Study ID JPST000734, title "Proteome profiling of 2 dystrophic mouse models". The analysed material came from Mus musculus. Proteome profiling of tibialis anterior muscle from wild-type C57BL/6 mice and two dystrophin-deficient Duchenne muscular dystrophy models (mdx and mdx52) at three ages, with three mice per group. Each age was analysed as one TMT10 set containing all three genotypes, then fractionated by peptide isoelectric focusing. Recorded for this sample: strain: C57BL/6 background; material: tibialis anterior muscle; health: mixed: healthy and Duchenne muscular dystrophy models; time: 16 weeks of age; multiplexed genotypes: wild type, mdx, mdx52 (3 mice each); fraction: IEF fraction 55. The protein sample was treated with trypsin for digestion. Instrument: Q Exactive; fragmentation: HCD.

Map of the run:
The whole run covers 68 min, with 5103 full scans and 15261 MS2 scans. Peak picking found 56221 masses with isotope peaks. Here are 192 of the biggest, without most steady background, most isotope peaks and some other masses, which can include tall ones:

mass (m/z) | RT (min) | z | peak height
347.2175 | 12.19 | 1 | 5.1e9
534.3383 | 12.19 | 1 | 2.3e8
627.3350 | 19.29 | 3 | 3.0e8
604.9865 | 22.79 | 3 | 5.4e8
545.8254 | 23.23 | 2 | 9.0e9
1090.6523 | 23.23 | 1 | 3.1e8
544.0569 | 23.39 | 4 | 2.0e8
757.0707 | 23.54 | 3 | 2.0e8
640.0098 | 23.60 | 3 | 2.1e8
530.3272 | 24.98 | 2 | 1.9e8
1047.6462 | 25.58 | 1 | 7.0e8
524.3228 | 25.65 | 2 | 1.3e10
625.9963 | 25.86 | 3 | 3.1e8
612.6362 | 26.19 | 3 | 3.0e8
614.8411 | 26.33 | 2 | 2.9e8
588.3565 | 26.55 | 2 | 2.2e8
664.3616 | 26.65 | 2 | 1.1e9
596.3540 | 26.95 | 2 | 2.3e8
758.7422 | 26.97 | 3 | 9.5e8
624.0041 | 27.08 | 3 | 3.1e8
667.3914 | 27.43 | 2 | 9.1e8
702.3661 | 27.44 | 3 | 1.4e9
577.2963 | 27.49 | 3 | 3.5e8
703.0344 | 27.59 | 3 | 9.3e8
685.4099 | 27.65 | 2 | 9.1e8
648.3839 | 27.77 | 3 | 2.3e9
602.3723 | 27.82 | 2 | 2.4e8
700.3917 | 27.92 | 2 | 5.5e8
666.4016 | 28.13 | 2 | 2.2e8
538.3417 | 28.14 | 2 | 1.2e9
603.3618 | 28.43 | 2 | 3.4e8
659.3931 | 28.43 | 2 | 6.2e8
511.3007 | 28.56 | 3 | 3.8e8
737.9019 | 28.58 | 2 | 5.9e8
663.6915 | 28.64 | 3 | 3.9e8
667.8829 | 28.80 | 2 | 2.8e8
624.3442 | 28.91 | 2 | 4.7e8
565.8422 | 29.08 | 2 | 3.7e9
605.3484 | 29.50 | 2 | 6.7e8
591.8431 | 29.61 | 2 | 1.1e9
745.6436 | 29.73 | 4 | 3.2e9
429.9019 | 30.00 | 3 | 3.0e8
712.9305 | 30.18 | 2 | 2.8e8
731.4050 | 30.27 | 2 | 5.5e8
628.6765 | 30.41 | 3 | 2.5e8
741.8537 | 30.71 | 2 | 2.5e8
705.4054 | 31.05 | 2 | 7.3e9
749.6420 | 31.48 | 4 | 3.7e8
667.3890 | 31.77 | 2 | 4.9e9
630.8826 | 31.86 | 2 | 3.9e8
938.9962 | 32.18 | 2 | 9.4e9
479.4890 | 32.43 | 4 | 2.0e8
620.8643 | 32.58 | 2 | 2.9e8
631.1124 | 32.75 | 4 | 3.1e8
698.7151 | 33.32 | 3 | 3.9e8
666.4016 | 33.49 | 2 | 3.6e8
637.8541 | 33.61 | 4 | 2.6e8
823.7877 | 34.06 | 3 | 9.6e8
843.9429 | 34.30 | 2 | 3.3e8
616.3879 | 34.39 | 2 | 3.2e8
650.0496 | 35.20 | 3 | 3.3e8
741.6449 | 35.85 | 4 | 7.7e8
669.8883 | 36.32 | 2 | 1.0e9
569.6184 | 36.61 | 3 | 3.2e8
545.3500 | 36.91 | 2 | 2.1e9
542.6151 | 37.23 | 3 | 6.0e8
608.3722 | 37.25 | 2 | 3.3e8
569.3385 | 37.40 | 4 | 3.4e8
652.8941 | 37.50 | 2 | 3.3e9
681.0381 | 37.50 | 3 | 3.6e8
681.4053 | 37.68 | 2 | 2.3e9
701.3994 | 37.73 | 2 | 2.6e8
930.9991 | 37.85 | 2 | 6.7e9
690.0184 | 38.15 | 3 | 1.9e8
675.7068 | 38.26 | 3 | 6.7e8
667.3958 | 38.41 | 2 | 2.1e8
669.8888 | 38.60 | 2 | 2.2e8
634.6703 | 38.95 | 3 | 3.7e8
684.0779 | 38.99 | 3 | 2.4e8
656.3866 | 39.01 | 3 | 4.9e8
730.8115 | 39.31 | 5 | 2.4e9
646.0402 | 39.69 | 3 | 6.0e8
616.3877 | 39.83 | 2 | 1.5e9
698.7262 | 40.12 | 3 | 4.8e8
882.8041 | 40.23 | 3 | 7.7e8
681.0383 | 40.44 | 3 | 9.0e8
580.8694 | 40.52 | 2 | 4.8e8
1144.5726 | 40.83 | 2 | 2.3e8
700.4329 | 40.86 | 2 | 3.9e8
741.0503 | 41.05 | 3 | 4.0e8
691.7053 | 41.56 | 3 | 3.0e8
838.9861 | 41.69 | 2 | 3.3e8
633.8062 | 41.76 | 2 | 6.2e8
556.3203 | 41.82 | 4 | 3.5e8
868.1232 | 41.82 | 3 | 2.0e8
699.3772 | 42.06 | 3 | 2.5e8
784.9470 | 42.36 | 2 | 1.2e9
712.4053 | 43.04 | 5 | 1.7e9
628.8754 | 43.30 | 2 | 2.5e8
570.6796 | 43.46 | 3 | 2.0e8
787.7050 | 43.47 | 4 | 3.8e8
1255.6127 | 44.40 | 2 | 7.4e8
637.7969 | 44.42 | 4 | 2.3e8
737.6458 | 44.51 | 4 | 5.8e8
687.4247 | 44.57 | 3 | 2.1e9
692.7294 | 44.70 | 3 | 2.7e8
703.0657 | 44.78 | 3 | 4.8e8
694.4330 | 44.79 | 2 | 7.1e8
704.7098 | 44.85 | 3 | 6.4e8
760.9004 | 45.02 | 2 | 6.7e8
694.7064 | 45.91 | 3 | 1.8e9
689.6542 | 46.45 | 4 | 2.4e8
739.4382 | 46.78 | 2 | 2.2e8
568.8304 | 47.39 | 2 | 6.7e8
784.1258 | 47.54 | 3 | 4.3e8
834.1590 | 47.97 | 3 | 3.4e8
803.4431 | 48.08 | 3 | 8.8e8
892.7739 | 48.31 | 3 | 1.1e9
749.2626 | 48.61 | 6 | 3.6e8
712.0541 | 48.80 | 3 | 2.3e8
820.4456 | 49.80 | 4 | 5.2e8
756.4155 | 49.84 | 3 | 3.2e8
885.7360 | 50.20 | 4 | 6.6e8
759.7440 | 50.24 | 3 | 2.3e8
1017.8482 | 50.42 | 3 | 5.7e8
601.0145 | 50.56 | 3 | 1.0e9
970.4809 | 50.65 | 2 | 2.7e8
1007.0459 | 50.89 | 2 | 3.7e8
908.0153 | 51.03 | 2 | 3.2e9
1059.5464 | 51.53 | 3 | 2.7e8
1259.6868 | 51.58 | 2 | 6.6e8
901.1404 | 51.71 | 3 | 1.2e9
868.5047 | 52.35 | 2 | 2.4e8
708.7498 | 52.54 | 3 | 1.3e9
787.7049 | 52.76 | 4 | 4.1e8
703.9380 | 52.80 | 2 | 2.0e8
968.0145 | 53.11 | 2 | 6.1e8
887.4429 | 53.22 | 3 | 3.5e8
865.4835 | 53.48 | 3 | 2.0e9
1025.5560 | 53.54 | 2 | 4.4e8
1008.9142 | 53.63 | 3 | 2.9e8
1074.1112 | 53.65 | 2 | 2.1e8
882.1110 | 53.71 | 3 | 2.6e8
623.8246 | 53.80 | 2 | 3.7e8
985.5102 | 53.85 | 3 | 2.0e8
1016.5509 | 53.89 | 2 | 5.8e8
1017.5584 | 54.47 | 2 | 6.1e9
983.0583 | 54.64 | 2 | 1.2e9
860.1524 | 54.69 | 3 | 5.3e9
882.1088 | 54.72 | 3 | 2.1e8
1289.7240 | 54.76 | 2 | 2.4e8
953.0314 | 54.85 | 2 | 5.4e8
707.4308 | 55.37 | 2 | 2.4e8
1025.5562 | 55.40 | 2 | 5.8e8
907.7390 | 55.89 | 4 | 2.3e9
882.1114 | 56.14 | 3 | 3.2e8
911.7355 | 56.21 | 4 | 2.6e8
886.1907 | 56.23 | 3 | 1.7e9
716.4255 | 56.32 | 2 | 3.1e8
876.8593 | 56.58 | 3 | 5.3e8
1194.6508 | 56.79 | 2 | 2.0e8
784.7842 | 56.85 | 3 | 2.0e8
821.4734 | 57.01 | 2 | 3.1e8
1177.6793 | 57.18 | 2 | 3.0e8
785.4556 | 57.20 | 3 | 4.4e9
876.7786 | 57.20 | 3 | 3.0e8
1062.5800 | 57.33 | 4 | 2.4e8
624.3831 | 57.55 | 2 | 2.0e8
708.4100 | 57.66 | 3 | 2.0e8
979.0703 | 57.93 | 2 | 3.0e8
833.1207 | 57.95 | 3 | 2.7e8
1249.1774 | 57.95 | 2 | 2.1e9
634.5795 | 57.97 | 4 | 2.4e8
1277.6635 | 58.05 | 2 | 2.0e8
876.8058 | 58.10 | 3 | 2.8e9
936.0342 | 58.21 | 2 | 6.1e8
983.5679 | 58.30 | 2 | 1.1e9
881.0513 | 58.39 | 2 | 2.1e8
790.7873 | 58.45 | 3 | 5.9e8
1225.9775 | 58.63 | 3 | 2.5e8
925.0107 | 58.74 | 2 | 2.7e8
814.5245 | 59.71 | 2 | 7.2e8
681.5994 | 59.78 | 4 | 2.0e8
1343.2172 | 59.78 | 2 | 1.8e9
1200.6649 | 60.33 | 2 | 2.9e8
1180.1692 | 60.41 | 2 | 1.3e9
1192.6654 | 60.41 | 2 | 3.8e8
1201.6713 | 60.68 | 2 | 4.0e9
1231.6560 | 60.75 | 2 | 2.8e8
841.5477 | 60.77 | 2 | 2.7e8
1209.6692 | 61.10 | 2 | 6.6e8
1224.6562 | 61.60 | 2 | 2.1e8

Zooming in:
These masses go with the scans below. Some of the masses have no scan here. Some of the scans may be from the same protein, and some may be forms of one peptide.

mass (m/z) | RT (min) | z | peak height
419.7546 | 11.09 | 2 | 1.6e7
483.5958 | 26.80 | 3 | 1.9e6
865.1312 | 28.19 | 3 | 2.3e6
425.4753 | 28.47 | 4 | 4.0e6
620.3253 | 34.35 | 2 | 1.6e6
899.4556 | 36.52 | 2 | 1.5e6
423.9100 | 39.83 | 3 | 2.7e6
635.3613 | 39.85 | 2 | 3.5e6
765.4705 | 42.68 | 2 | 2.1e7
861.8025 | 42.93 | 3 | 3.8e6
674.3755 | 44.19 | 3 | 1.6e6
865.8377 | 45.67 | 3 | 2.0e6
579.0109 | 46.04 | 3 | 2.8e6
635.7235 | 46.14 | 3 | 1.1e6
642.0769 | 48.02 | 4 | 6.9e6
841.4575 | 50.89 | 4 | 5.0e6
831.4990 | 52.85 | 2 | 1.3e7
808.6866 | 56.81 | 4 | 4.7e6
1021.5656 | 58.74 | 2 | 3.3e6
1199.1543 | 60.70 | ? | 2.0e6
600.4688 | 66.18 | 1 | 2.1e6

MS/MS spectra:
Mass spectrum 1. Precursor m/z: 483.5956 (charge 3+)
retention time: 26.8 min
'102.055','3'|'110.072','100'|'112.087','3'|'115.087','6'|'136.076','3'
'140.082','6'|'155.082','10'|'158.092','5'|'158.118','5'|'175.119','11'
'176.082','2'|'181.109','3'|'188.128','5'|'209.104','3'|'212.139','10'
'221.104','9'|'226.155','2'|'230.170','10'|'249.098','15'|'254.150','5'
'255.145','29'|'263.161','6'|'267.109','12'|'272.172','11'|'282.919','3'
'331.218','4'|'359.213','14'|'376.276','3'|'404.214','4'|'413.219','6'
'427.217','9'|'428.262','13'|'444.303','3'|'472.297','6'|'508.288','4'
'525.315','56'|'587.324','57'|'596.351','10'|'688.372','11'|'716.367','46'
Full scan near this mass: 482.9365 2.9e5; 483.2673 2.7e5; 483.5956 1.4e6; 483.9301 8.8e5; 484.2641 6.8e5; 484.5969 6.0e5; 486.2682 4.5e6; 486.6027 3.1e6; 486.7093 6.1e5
Best match: [TMT6plex]-EIDEHAPGVPR
Confidence: almost certain
From: Ras-related protein Rab-40C (Rab40c, Q8VHQ4)
Peak identities: Imm-E (102.055), Imm-H (110.072), Imm-R-NH3 (112.087), internal PG (155.082), y1-NH3 (158.092), y1 (175.119), internal HA-CO (181.109), internal HA (209.104), cleaved tag (230.170), internal EH-H2O (249.098), internal PGV (254.150), y2-NH3 (255.145), y5^2 (263.161), internal EH (267.109), y2 (272.172), a1 (331.218), b1 (359.213), b5^2 (427.217), y4 (428.262), a2 (444.303), b2 (472.297), y5-NH3 (508.288), y5 (525.315), b3 (587.324), y6 (596.351), a4 (688.372), b4 (716.367)

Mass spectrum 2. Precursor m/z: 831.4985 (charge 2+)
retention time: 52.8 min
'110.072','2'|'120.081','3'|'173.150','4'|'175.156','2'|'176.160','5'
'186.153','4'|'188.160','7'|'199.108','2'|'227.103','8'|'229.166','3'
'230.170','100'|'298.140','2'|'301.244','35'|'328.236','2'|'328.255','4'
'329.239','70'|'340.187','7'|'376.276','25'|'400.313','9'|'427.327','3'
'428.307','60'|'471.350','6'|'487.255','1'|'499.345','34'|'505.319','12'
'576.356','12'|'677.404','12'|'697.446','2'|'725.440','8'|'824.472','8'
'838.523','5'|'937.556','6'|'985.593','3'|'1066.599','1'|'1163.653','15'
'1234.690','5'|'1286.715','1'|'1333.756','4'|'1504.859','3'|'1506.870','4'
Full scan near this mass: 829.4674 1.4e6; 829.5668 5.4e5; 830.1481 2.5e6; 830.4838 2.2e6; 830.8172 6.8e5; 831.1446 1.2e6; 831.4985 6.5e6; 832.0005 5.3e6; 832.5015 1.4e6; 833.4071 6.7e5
Best match: [TMT6plex]-VVAPELFTAEK[TMT6plex]
Confidence: almost certain
From: Glycogen debranching enzyme (Agl, F8VPN4)
Peak identities: Imm-F (120.081), internal PE-CO (199.108), internal PE (227.103), cleaved tag (230.170), internal APE (298.140), a1 (301.244), b1 (329.239), internal PEL (340.187), y1 (376.276), a2 (400.313), b2 (428.307), a3 (471.350), internal PELF (487.255), b3 (499.345), y2 (505.319), y3 (576.356), y4 (677.404), a5 (697.446), b5 (725.440), y5 (824.472), b6 (838.523), y6 (937.556), b7 (985.593), y7 (1066.599), y8 (1163.653), y9 (1234.690), b10 (1286.715), y10 (1333.756)

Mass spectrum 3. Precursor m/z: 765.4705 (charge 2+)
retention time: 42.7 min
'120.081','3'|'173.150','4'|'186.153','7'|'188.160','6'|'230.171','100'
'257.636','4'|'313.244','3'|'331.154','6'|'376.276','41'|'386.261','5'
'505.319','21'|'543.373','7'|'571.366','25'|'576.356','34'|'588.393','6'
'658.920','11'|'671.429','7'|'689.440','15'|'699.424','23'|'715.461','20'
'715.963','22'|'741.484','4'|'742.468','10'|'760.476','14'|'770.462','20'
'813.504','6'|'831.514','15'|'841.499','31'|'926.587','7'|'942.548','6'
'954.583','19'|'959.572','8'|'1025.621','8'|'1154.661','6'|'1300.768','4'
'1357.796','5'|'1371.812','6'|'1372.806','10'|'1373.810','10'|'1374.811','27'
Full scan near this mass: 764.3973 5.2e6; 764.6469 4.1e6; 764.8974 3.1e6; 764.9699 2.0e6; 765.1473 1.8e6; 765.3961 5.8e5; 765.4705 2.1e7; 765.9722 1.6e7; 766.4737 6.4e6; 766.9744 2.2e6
Best match: [TMT6plex]-LK[Succinyl]QAAIAEK[TMT6plex]
Confidence: highly likely
From: Myomesin-1 (Myom1, Q62234)
Peak identities: cleaved tag (230.171), y1 (376.276), y2 (505.319), a2 (543.373), b2 (571.366), y3 (576.356), a3 (671.429), y4 (689.440), b3 (699.424), y5-H2O (742.468), y5 (760.476), b4 (770.462), y6-H2O (813.504), y6 (831.514), b5 (841.499), a6 (926.587), y7-NH3 (942.548), b6 (954.583), y7 (959.572), b7 (1025.621), b8 (1154.661)

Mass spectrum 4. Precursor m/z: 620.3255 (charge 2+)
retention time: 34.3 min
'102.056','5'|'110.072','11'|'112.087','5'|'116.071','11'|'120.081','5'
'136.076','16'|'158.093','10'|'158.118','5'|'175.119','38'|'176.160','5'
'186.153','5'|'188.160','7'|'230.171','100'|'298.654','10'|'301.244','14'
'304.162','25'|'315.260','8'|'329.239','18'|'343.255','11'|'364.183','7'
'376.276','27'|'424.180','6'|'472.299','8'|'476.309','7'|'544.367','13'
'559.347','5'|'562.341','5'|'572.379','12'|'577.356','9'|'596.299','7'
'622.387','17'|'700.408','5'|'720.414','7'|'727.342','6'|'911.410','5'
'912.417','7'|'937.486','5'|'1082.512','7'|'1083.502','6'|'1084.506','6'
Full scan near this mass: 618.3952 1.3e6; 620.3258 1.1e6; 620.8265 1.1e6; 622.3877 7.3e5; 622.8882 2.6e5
Best match: [TMT6plex]-VFTE[Methyl]SEER
Confidence: highly likely
Not ruled out: [TMT6plex]-VFTESE[Methyl]ER (less likely)
From: Phospholipase A-2-activating protein (Plaa, P27612)
Peak identities (first sequence): Imm-E (102.056), Imm-R-NH3 (112.087), Imm-F (120.081), y1-NH3 (158.093), y1 (175.119), cleaved tag (230.171), a1 (301.244), y2 (304.162), b1 (329.239), b2 (476.309), b3-H2O (559.347), b3 (577.356), b4 (720.414), y7 (911.410)

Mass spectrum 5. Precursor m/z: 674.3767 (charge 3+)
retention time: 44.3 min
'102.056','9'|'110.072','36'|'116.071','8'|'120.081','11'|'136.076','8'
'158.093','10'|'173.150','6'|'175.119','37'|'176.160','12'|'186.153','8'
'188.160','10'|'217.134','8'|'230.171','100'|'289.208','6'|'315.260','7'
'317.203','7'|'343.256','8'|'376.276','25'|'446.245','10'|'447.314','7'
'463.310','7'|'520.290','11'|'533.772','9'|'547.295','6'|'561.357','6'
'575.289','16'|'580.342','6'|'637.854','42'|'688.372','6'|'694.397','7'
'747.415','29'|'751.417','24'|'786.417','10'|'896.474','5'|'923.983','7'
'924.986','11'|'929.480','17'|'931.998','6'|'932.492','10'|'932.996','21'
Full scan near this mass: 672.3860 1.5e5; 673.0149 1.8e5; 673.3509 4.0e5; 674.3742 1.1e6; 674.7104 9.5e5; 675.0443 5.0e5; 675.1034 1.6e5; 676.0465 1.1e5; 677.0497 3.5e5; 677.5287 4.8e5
Best match: [TMT6plex]-SEELNK[TMT6plex]DLNPFTR
Confidence: almost certain
From: Threonylcarbamoyl-AMP synthase (Yrdc, Q3U5F4)
Peak identities: Imm-E (102.056), Imm-F (120.081), y1-NH3 (158.093), y1 (175.119), cleaved tag (230.171), a1 (289.208), b1 (317.203), b2 (446.245), y4 (520.290), a3 (547.295), b3 (575.289), b6^2 (580.342), b7^2 (637.854), b4 (688.372), b8^2 (694.397), y6 (747.415), b9^2 (751.417)

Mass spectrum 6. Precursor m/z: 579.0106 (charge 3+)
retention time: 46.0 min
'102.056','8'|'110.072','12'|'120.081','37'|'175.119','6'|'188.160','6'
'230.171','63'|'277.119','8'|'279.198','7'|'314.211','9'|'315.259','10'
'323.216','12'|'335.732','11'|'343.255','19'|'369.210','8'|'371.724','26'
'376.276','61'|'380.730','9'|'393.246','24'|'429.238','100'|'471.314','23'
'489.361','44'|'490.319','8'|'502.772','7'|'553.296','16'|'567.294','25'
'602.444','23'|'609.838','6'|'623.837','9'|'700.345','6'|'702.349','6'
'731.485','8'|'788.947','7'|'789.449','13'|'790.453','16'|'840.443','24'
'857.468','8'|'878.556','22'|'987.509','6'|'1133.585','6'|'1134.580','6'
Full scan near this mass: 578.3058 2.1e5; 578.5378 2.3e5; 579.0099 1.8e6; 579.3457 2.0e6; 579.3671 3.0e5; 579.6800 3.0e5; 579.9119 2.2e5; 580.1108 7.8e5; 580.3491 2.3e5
Best match: [TMT6plex]-LQRDDFEILK[TMT6plex]
Confidence: almost certain
From: Myotonin-protein kinase (Dmpk, P54265) (or a close relative)
Peak identities: Imm-E (102.056), Imm-F (120.081), cleaved tag (230.171), internal FE (277.119), b3^2 (314.211), a1 (315.259), b1 (343.255), b4^2 (371.724), y1 (376.276), b5^2 (429.238), b2 (471.314), y2 (489.361), b6^2 (502.772), b7^2 (567.294), y3 (602.444), b8^2 (623.837), y4 (731.485), b5-NH3 (840.443), b5 (857.468), y5 (878.556), b6-NH3 (987.509), b7 (1133.585), b7 13C (1134.580)

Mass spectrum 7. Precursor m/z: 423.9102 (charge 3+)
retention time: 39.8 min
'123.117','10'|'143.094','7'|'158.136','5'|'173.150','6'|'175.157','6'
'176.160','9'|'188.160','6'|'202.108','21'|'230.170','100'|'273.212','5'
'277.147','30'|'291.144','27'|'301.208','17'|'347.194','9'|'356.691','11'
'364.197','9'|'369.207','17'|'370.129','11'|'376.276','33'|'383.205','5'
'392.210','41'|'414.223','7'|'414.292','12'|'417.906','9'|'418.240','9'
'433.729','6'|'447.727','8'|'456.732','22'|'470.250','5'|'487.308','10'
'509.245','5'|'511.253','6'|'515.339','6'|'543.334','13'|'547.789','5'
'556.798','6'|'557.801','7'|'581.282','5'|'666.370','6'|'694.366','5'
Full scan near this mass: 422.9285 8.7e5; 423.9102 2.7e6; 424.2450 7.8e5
Best match: [TMT6plex]-ALEIAEK[TMT6plex] with a calcium ion in place of two protons (+37.947 Da) (unlocalised)
Confidence: highly likely
From: Glycogen debranching enzyme (Agl, F8VPN4)
Peak identities: cleaved tag (230.170), a1 (273.212), b1 (301.208), y1 (376.276), b2 (414.292), precursor-H2O^3 (417.906), precursor-H2O^3 13C (418.240), y2-H2O (487.308), b3 (581.282), a4 (666.370), b4 (694.366)

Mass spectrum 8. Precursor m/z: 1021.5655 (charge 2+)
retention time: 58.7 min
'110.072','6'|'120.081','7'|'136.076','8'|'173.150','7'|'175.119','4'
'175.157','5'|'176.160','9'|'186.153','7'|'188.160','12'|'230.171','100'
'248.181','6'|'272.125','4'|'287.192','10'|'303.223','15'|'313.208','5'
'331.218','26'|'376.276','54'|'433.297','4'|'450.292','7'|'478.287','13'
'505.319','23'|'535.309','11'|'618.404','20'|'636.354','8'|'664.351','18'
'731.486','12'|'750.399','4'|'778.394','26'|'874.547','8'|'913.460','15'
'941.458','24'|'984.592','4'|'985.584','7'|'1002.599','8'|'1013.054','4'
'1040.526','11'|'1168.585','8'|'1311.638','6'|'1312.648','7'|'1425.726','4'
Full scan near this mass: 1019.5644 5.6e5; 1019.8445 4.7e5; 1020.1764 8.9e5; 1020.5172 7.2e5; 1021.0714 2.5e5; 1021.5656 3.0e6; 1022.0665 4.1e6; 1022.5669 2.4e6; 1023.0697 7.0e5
Best match: [TMT6plex]-TFGENYVQE[Methyl]LLEK[TMT6plex]
Confidence: highly likely
From: Pyridoxal phosphate homeostasis protein (Plpbp, Q9Z2Y8)
Peak identities: Imm-F (120.081), Imm-Y (136.076), cleaved tag (230.171), internal QE[Methyl] (272.125), a1 (303.223), b1 (331.218), y1 (376.276), a2 (450.292), b2 (478.287), y2 (505.319), b3 (535.309), y3 (618.404), a4 (636.354), b4 (664.351), y4 (731.486), a5 (750.399), b5 (778.394), y5 (874.547), a6 (913.460), b6 (941.458), y6-H2O (984.592), y6-NH3 (985.584), y6 (1002.599), precursor-NH3^2 (1013.054), b7 (1040.526), b8 (1168.585), b9 (1311.638), b9 13C (1312.648)

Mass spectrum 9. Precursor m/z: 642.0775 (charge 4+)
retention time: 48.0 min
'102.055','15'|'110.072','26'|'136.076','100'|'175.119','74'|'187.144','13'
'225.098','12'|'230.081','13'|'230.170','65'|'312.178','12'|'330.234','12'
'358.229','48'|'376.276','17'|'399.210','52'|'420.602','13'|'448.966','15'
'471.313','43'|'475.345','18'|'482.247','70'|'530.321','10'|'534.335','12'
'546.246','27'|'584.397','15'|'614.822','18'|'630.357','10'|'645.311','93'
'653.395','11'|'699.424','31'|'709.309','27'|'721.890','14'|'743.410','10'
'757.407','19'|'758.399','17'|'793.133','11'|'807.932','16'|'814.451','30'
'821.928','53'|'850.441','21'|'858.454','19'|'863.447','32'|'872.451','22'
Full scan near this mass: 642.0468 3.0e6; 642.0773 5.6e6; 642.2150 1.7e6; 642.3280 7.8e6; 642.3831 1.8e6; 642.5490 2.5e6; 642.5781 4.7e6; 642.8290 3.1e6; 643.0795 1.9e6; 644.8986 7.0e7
Best match: [TMT6plex]-QLLDDEERITAETLYM[Oxidation]SHR
Confidence: almost certain
From: Extended synaptotagmin-1 (Esyt1, Q3U7R1)
Peak identities: Imm-E (102.055), Imm-H (110.072), Imm-Y (136.076), y1 (175.119), internal SH (225.098), cleaved tag (230.170), y2 (312.178), a1 (330.234), b1 (358.229), y3 (399.210), b2 (471.313), y4-CH4SO (482.247), y4 (546.246), b3 (584.397), b8^2 (614.822), y5-CH4SO (645.311), b4 (699.424), y5 (709.309), b10^2 (721.890), b11^2 (757.407), y6-CH4SO (758.399), b5 (814.451), b12^2 (821.928), b13-H2O^2 (863.447), b13^2 (872.451)

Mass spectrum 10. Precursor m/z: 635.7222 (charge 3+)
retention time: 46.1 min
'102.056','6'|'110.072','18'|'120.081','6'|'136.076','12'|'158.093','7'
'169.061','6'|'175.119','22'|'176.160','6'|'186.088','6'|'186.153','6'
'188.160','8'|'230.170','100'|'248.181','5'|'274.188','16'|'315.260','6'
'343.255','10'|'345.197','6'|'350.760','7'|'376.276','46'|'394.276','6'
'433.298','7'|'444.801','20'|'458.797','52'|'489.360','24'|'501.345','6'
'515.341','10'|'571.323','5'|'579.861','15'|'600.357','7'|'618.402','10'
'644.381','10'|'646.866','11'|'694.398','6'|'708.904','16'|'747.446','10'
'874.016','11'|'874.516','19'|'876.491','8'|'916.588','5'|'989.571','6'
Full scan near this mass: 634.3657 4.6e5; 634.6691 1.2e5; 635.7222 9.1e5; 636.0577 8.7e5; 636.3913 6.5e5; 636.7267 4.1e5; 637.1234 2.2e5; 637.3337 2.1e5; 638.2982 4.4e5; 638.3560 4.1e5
Best match: [TMT6plex]-LK[TMT6plex]SEIEEELK[TMT6plex]
Confidence: almost certain
From: Bcl-2-like protein 13 (Bcl2l13, P59017)
Peak identities: Imm-E (102.056), cleaved tag (230.170), a1 (315.260), b1 (343.255), b2^2 (350.760), y1 (376.276), b3^2 (394.276), b4^2 (458.797), y2 (489.360), b5^2 (515.341), b6^2 (579.861), y3 (618.402), b7^2 (644.381), b8^2 (708.904), y4 (747.446), y5 (876.491), b4 (916.588), y6 (989.571)

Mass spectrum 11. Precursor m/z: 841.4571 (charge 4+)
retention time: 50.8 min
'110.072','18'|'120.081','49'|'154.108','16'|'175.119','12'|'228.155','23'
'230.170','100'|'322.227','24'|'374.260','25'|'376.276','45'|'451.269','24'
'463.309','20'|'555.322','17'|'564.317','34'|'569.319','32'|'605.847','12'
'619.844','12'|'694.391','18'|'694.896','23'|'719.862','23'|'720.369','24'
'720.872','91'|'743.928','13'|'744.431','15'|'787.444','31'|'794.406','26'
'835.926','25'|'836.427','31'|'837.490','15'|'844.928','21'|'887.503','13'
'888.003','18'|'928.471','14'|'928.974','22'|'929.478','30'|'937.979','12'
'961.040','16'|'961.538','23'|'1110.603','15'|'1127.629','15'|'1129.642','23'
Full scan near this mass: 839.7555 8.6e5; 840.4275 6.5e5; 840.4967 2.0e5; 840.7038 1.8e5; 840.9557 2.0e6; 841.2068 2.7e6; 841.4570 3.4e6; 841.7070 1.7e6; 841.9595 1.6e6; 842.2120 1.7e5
Best match: [TMT6plex]-NK[TMT6plex]YGSETSDFTVSVFIPEEELRK[TMT6plex]
Confidence: highly likely
From: Myomesin-1 (Myom1, Q62234)
Peak identities: Imm-F (120.081), cleaved tag (230.170), y1 (376.276), b6^2 (569.319), b7^2 (619.844), b9^2 (720.872), b10^2 (794.406), b11-H2O^2 (835.926), b11-H2O^2 13C (836.427), b11^2 (844.928), b13-H2O^2 (928.974), b13-H2O^2 13C (929.478), b13^2 (937.979), y7 (1129.642)

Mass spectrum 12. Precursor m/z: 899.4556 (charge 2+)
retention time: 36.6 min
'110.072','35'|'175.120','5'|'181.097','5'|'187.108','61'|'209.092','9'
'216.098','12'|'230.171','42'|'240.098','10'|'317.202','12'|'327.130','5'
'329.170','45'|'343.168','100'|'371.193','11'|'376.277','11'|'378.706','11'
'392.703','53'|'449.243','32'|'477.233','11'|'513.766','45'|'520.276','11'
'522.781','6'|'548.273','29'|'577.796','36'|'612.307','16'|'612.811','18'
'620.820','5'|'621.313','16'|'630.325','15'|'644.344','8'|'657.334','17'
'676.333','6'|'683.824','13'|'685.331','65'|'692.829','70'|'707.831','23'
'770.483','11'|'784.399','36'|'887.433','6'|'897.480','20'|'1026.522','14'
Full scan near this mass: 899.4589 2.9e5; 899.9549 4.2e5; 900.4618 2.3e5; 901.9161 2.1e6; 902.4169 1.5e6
Best match: [TMT6plex]-SC[Carbamidomethyl]AHVLEQSQLEPA
Confidence: almost certain
From: ADAMTS-like protein 4 (Adamtsl4, Q80T21)
Peak identities: Imm-H (110.072), y2 (187.108), internal QS (216.098), cleaved tag (230.171), b1 (317.202), internal LEQ (371.193), a2 (449.243), b2 (477.233), b7^2 (513.766), a3 (520.276), b3 (548.273), b8^2 (577.796), b9-H2O^2 (612.307), b9-H2O^2 13C (612.811), b9^2 (621.313), a4 (657.334), b10-H2O^2 (676.333), b4 (685.331), b5 (784.399), b6 (897.480), b7 (1026.522)

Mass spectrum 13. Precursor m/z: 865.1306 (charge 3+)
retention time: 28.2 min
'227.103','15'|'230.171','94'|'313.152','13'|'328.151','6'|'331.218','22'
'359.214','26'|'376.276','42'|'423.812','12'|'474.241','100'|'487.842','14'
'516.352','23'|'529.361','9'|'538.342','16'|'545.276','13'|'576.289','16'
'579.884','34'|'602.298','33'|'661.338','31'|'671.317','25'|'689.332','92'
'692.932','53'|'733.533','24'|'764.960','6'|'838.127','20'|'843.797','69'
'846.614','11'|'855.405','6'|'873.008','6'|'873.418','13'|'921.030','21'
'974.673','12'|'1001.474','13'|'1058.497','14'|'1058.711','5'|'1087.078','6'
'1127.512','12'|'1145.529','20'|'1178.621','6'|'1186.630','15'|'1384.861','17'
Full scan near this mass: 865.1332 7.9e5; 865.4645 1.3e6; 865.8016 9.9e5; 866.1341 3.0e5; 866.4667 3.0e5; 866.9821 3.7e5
Best match: [TMT6plex]-EDAGSPSQGSPETM[Oxidation]QLK[TMT6plex]K[TMT6plex]
Confidence: almost certain
From: Y+L amino acid transporter 2 (Slc7a6, Q8BGK6)
Peak identities: internal PE (227.103), cleaved tag (230.171), internal PSQ (313.152), internal PET (328.151), a1 (331.218), b1 (359.214), y1 (376.276), y3^2 (423.812), b2 (474.241), y4^2 (487.842), b3 (545.276), b4 (602.298), a5 (661.338), b5-H2O (671.317), b5 (689.332), y2 (733.533), precursor-CH4SO^3 (843.797), y3 (846.614), b7-H2O (855.405), b7 (873.418), y4 (974.673), b8 (1001.474), b9 (1058.497), b10-H2O (1127.512), b10 (1145.529), y8-CH4SO (1384.861)

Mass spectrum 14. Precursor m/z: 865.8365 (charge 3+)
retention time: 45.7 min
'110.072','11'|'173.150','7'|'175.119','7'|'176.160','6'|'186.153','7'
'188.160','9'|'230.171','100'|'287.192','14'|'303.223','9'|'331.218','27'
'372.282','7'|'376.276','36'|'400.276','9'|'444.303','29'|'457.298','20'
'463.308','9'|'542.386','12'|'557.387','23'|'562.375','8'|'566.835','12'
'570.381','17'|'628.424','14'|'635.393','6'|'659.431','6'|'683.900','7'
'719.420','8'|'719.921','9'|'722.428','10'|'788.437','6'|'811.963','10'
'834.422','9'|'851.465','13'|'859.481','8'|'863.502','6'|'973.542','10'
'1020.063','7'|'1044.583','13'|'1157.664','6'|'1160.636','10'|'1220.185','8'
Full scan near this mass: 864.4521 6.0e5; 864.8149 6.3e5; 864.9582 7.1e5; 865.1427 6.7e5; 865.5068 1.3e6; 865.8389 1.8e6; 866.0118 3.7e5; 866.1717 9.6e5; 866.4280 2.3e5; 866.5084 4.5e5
Best match: [TMT6plex]-TLLASEEAIAASK[TMT6plex]Q[Deamidated]STASK[TMT6plex] isolated at M+1
Confidence: highly likely
From: Myomesin-1 (Myom1, Q62234)
Peak identities: cleaved tag (230.171), a1 (303.223), b1 (331.218), y1 (376.276), b2 (444.303), y2 (463.308), b3 (557.387), b4 (628.424), y4 (635.393), y9^2 (683.900), y10^2 (719.420), y10^2 13C (719.921), y5 (722.428), y6 (851.465), b7 (973.542), b8 (1044.583), b9 (1157.664)

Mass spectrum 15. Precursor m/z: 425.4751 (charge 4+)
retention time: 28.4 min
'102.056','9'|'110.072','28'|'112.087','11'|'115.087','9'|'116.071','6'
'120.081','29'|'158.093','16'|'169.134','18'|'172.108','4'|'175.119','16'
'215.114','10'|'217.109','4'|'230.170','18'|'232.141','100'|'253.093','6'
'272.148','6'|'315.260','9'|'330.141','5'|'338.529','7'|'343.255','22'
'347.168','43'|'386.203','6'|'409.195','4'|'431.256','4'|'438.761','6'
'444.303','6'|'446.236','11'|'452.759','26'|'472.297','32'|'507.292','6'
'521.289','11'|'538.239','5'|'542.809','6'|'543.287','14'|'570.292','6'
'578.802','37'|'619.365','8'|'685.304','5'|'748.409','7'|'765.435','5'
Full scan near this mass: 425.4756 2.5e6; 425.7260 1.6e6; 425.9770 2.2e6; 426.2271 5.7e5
Best match: [TMT6plex]-LEFERHDPVDGR
Confidence: almost certain
From: Calcium uptake protein 1, mitochondrial (Micu1, Q8VCX5)
Peak identities: Imm-E (102.056), Imm-H (110.072), Imm-R-NH3 (112.087), Imm-F (120.081), y1-NH3 (158.093), y1 (175.119), y2-NH3 (215.114), cleaved tag (230.170), y2 (232.141), internal HD (253.093), y5^2 (272.148), a1 (315.260), y3-NH3 (330.141), b1 (343.255), y3 (347.168), b7^3 (386.203), internal RHD (409.195), a2 (444.303), y4 (446.236), b5^2 (452.759), b2 (472.297), b6^2 (521.289), internal ERHD (538.239), y5 (543.287), b7-NH3^2 (570.292), b7^2 (578.802), b3 (619.365), b4 (748.409)

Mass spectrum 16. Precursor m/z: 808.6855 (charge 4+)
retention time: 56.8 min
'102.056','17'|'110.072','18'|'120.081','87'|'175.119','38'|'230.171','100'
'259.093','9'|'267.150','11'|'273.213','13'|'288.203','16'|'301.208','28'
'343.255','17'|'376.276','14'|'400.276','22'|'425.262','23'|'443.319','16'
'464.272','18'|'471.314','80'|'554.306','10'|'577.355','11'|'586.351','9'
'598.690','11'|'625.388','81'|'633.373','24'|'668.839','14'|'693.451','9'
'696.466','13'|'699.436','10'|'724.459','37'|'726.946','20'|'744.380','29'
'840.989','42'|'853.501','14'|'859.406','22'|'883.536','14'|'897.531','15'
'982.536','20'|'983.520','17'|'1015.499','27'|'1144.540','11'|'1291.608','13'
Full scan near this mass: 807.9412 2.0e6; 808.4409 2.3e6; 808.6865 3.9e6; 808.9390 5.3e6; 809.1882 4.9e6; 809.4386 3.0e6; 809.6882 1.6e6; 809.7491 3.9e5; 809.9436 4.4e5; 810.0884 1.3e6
Best match: [TMT6plex]-IGAPGVEEIK[TMT6plex]NNLFFEGVDW[Trp->Kynurenin]EHIR
Confidence: highly likely
From: Serine/threonine-protein kinase 38 (Stk38, Q91VJ4)
Peak identities: Imm-E (102.056), Imm-H (110.072), Imm-F (120.081), y1 (175.119), cleaved tag (230.171), internal EE (259.093), y2 (288.203), b1 (343.255), b2 (400.276), y3 (425.262), a3 (443.319), b3 (471.314), y4 (554.306), internal K[TMT6plex]NN (586.351), b5 (625.388), a6 (696.466), internal IK[TMT6plex]NN (699.436), b6 (724.459), b10^2 (726.946), y5 (744.380), b12^2 (840.989), b7 (853.501), y6 (859.406), b13^2 (897.531), b8 (982.536), y8 (1015.499), y9 (1144.540), y10 (1291.608)

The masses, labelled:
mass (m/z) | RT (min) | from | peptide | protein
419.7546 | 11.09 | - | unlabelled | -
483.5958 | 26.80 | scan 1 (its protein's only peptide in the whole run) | [TMT6plex]-EIDEHAPGVPR | Rab40c (rests on one peptide)
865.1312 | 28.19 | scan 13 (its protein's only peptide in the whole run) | [TMT6plex]-EDAGSPSQGSPETM[Oxidation]QLK[TMT6plex]K[TMT6plex] | Slc7a6 (rests on one peptide)
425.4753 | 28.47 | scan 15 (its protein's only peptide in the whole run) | [TMT6plex]-LEFERHDPVDGR | Micu1 (rests on one peptide)
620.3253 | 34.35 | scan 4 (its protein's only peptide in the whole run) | [TMT6plex]-VFTE[Methyl]SEER (site uncertain) | Plaa (rests on one peptide)
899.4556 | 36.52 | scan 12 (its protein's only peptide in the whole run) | [TMT6plex]-SC[Carbamidomethyl]AHVLEQSQLEPA | Adamtsl4 (rests on one peptide)
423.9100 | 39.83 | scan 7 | [TMT6plex]-ALEIAEK[TMT6plex] with a calcium ion in place of two protons (+37.947 Da) (unlocalised) | Agl
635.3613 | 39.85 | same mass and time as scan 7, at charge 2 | [TMT6plex]-ALEIAEK[TMT6plex] with a calcium ion in place of two protons (+37.947 Da) (unlocalised) | Agl
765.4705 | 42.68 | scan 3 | [TMT6plex]-LK[Succinyl]QAAIAEK[TMT6plex] | Myom1
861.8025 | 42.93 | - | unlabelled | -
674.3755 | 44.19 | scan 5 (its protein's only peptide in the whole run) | [TMT6plex]-SEELNK[TMT6plex]DLNPFTR | Yrdc (rests on one peptide)
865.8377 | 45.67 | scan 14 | [TMT6plex]-TLLASEEAIAASK[TMT6plex]Q[Deamidated]STASK[TMT6plex] isolated at M+1 | Myom1
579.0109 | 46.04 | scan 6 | [TMT6plex]-LQRDDFEILK[TMT6plex] | Dmpk (or a close relative)
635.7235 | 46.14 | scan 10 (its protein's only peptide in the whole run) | [TMT6plex]-LK[TMT6plex]SEIEEELK[TMT6plex] | Bcl2l13 (rests on one peptide)
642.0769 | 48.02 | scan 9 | [TMT6plex]-QLLDDEERITAETLYM[Oxidation]SHR | Esyt1
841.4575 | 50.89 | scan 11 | [TMT6plex]-NK[TMT6plex]YGSETSDFTVSVFIPEEELRK[TMT6plex] | Myom1
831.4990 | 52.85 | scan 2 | [TMT6plex]-VVAPELFTAEK[TMT6plex] | Agl
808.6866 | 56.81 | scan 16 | [TMT6plex]-IGAPGVEEIK[TMT6plex]NNLFFEGVDW[Trp->Kynurenin]EHIR | Stk38
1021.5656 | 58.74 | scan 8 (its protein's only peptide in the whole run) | [TMT6plex]-TFGENYVQE[Methyl]LLEK[TMT6plex] | Plpbp (rests on one peptide)
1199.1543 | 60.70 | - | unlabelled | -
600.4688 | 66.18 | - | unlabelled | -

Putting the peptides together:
- Scans 2 and 7: 2 peptides of Glycogen debranching enzyme (Agl, F8VPN4). These scans cover residues 1386-1396 and 1400-1406 of its 1532 residues.
- Scans 3, 11 and 14: 3 peptides of Myomesin-1 (Myom1, Q62234). These scans cover residues 181-199, 1543-1551 and 1632-1654 of its 1667 residues.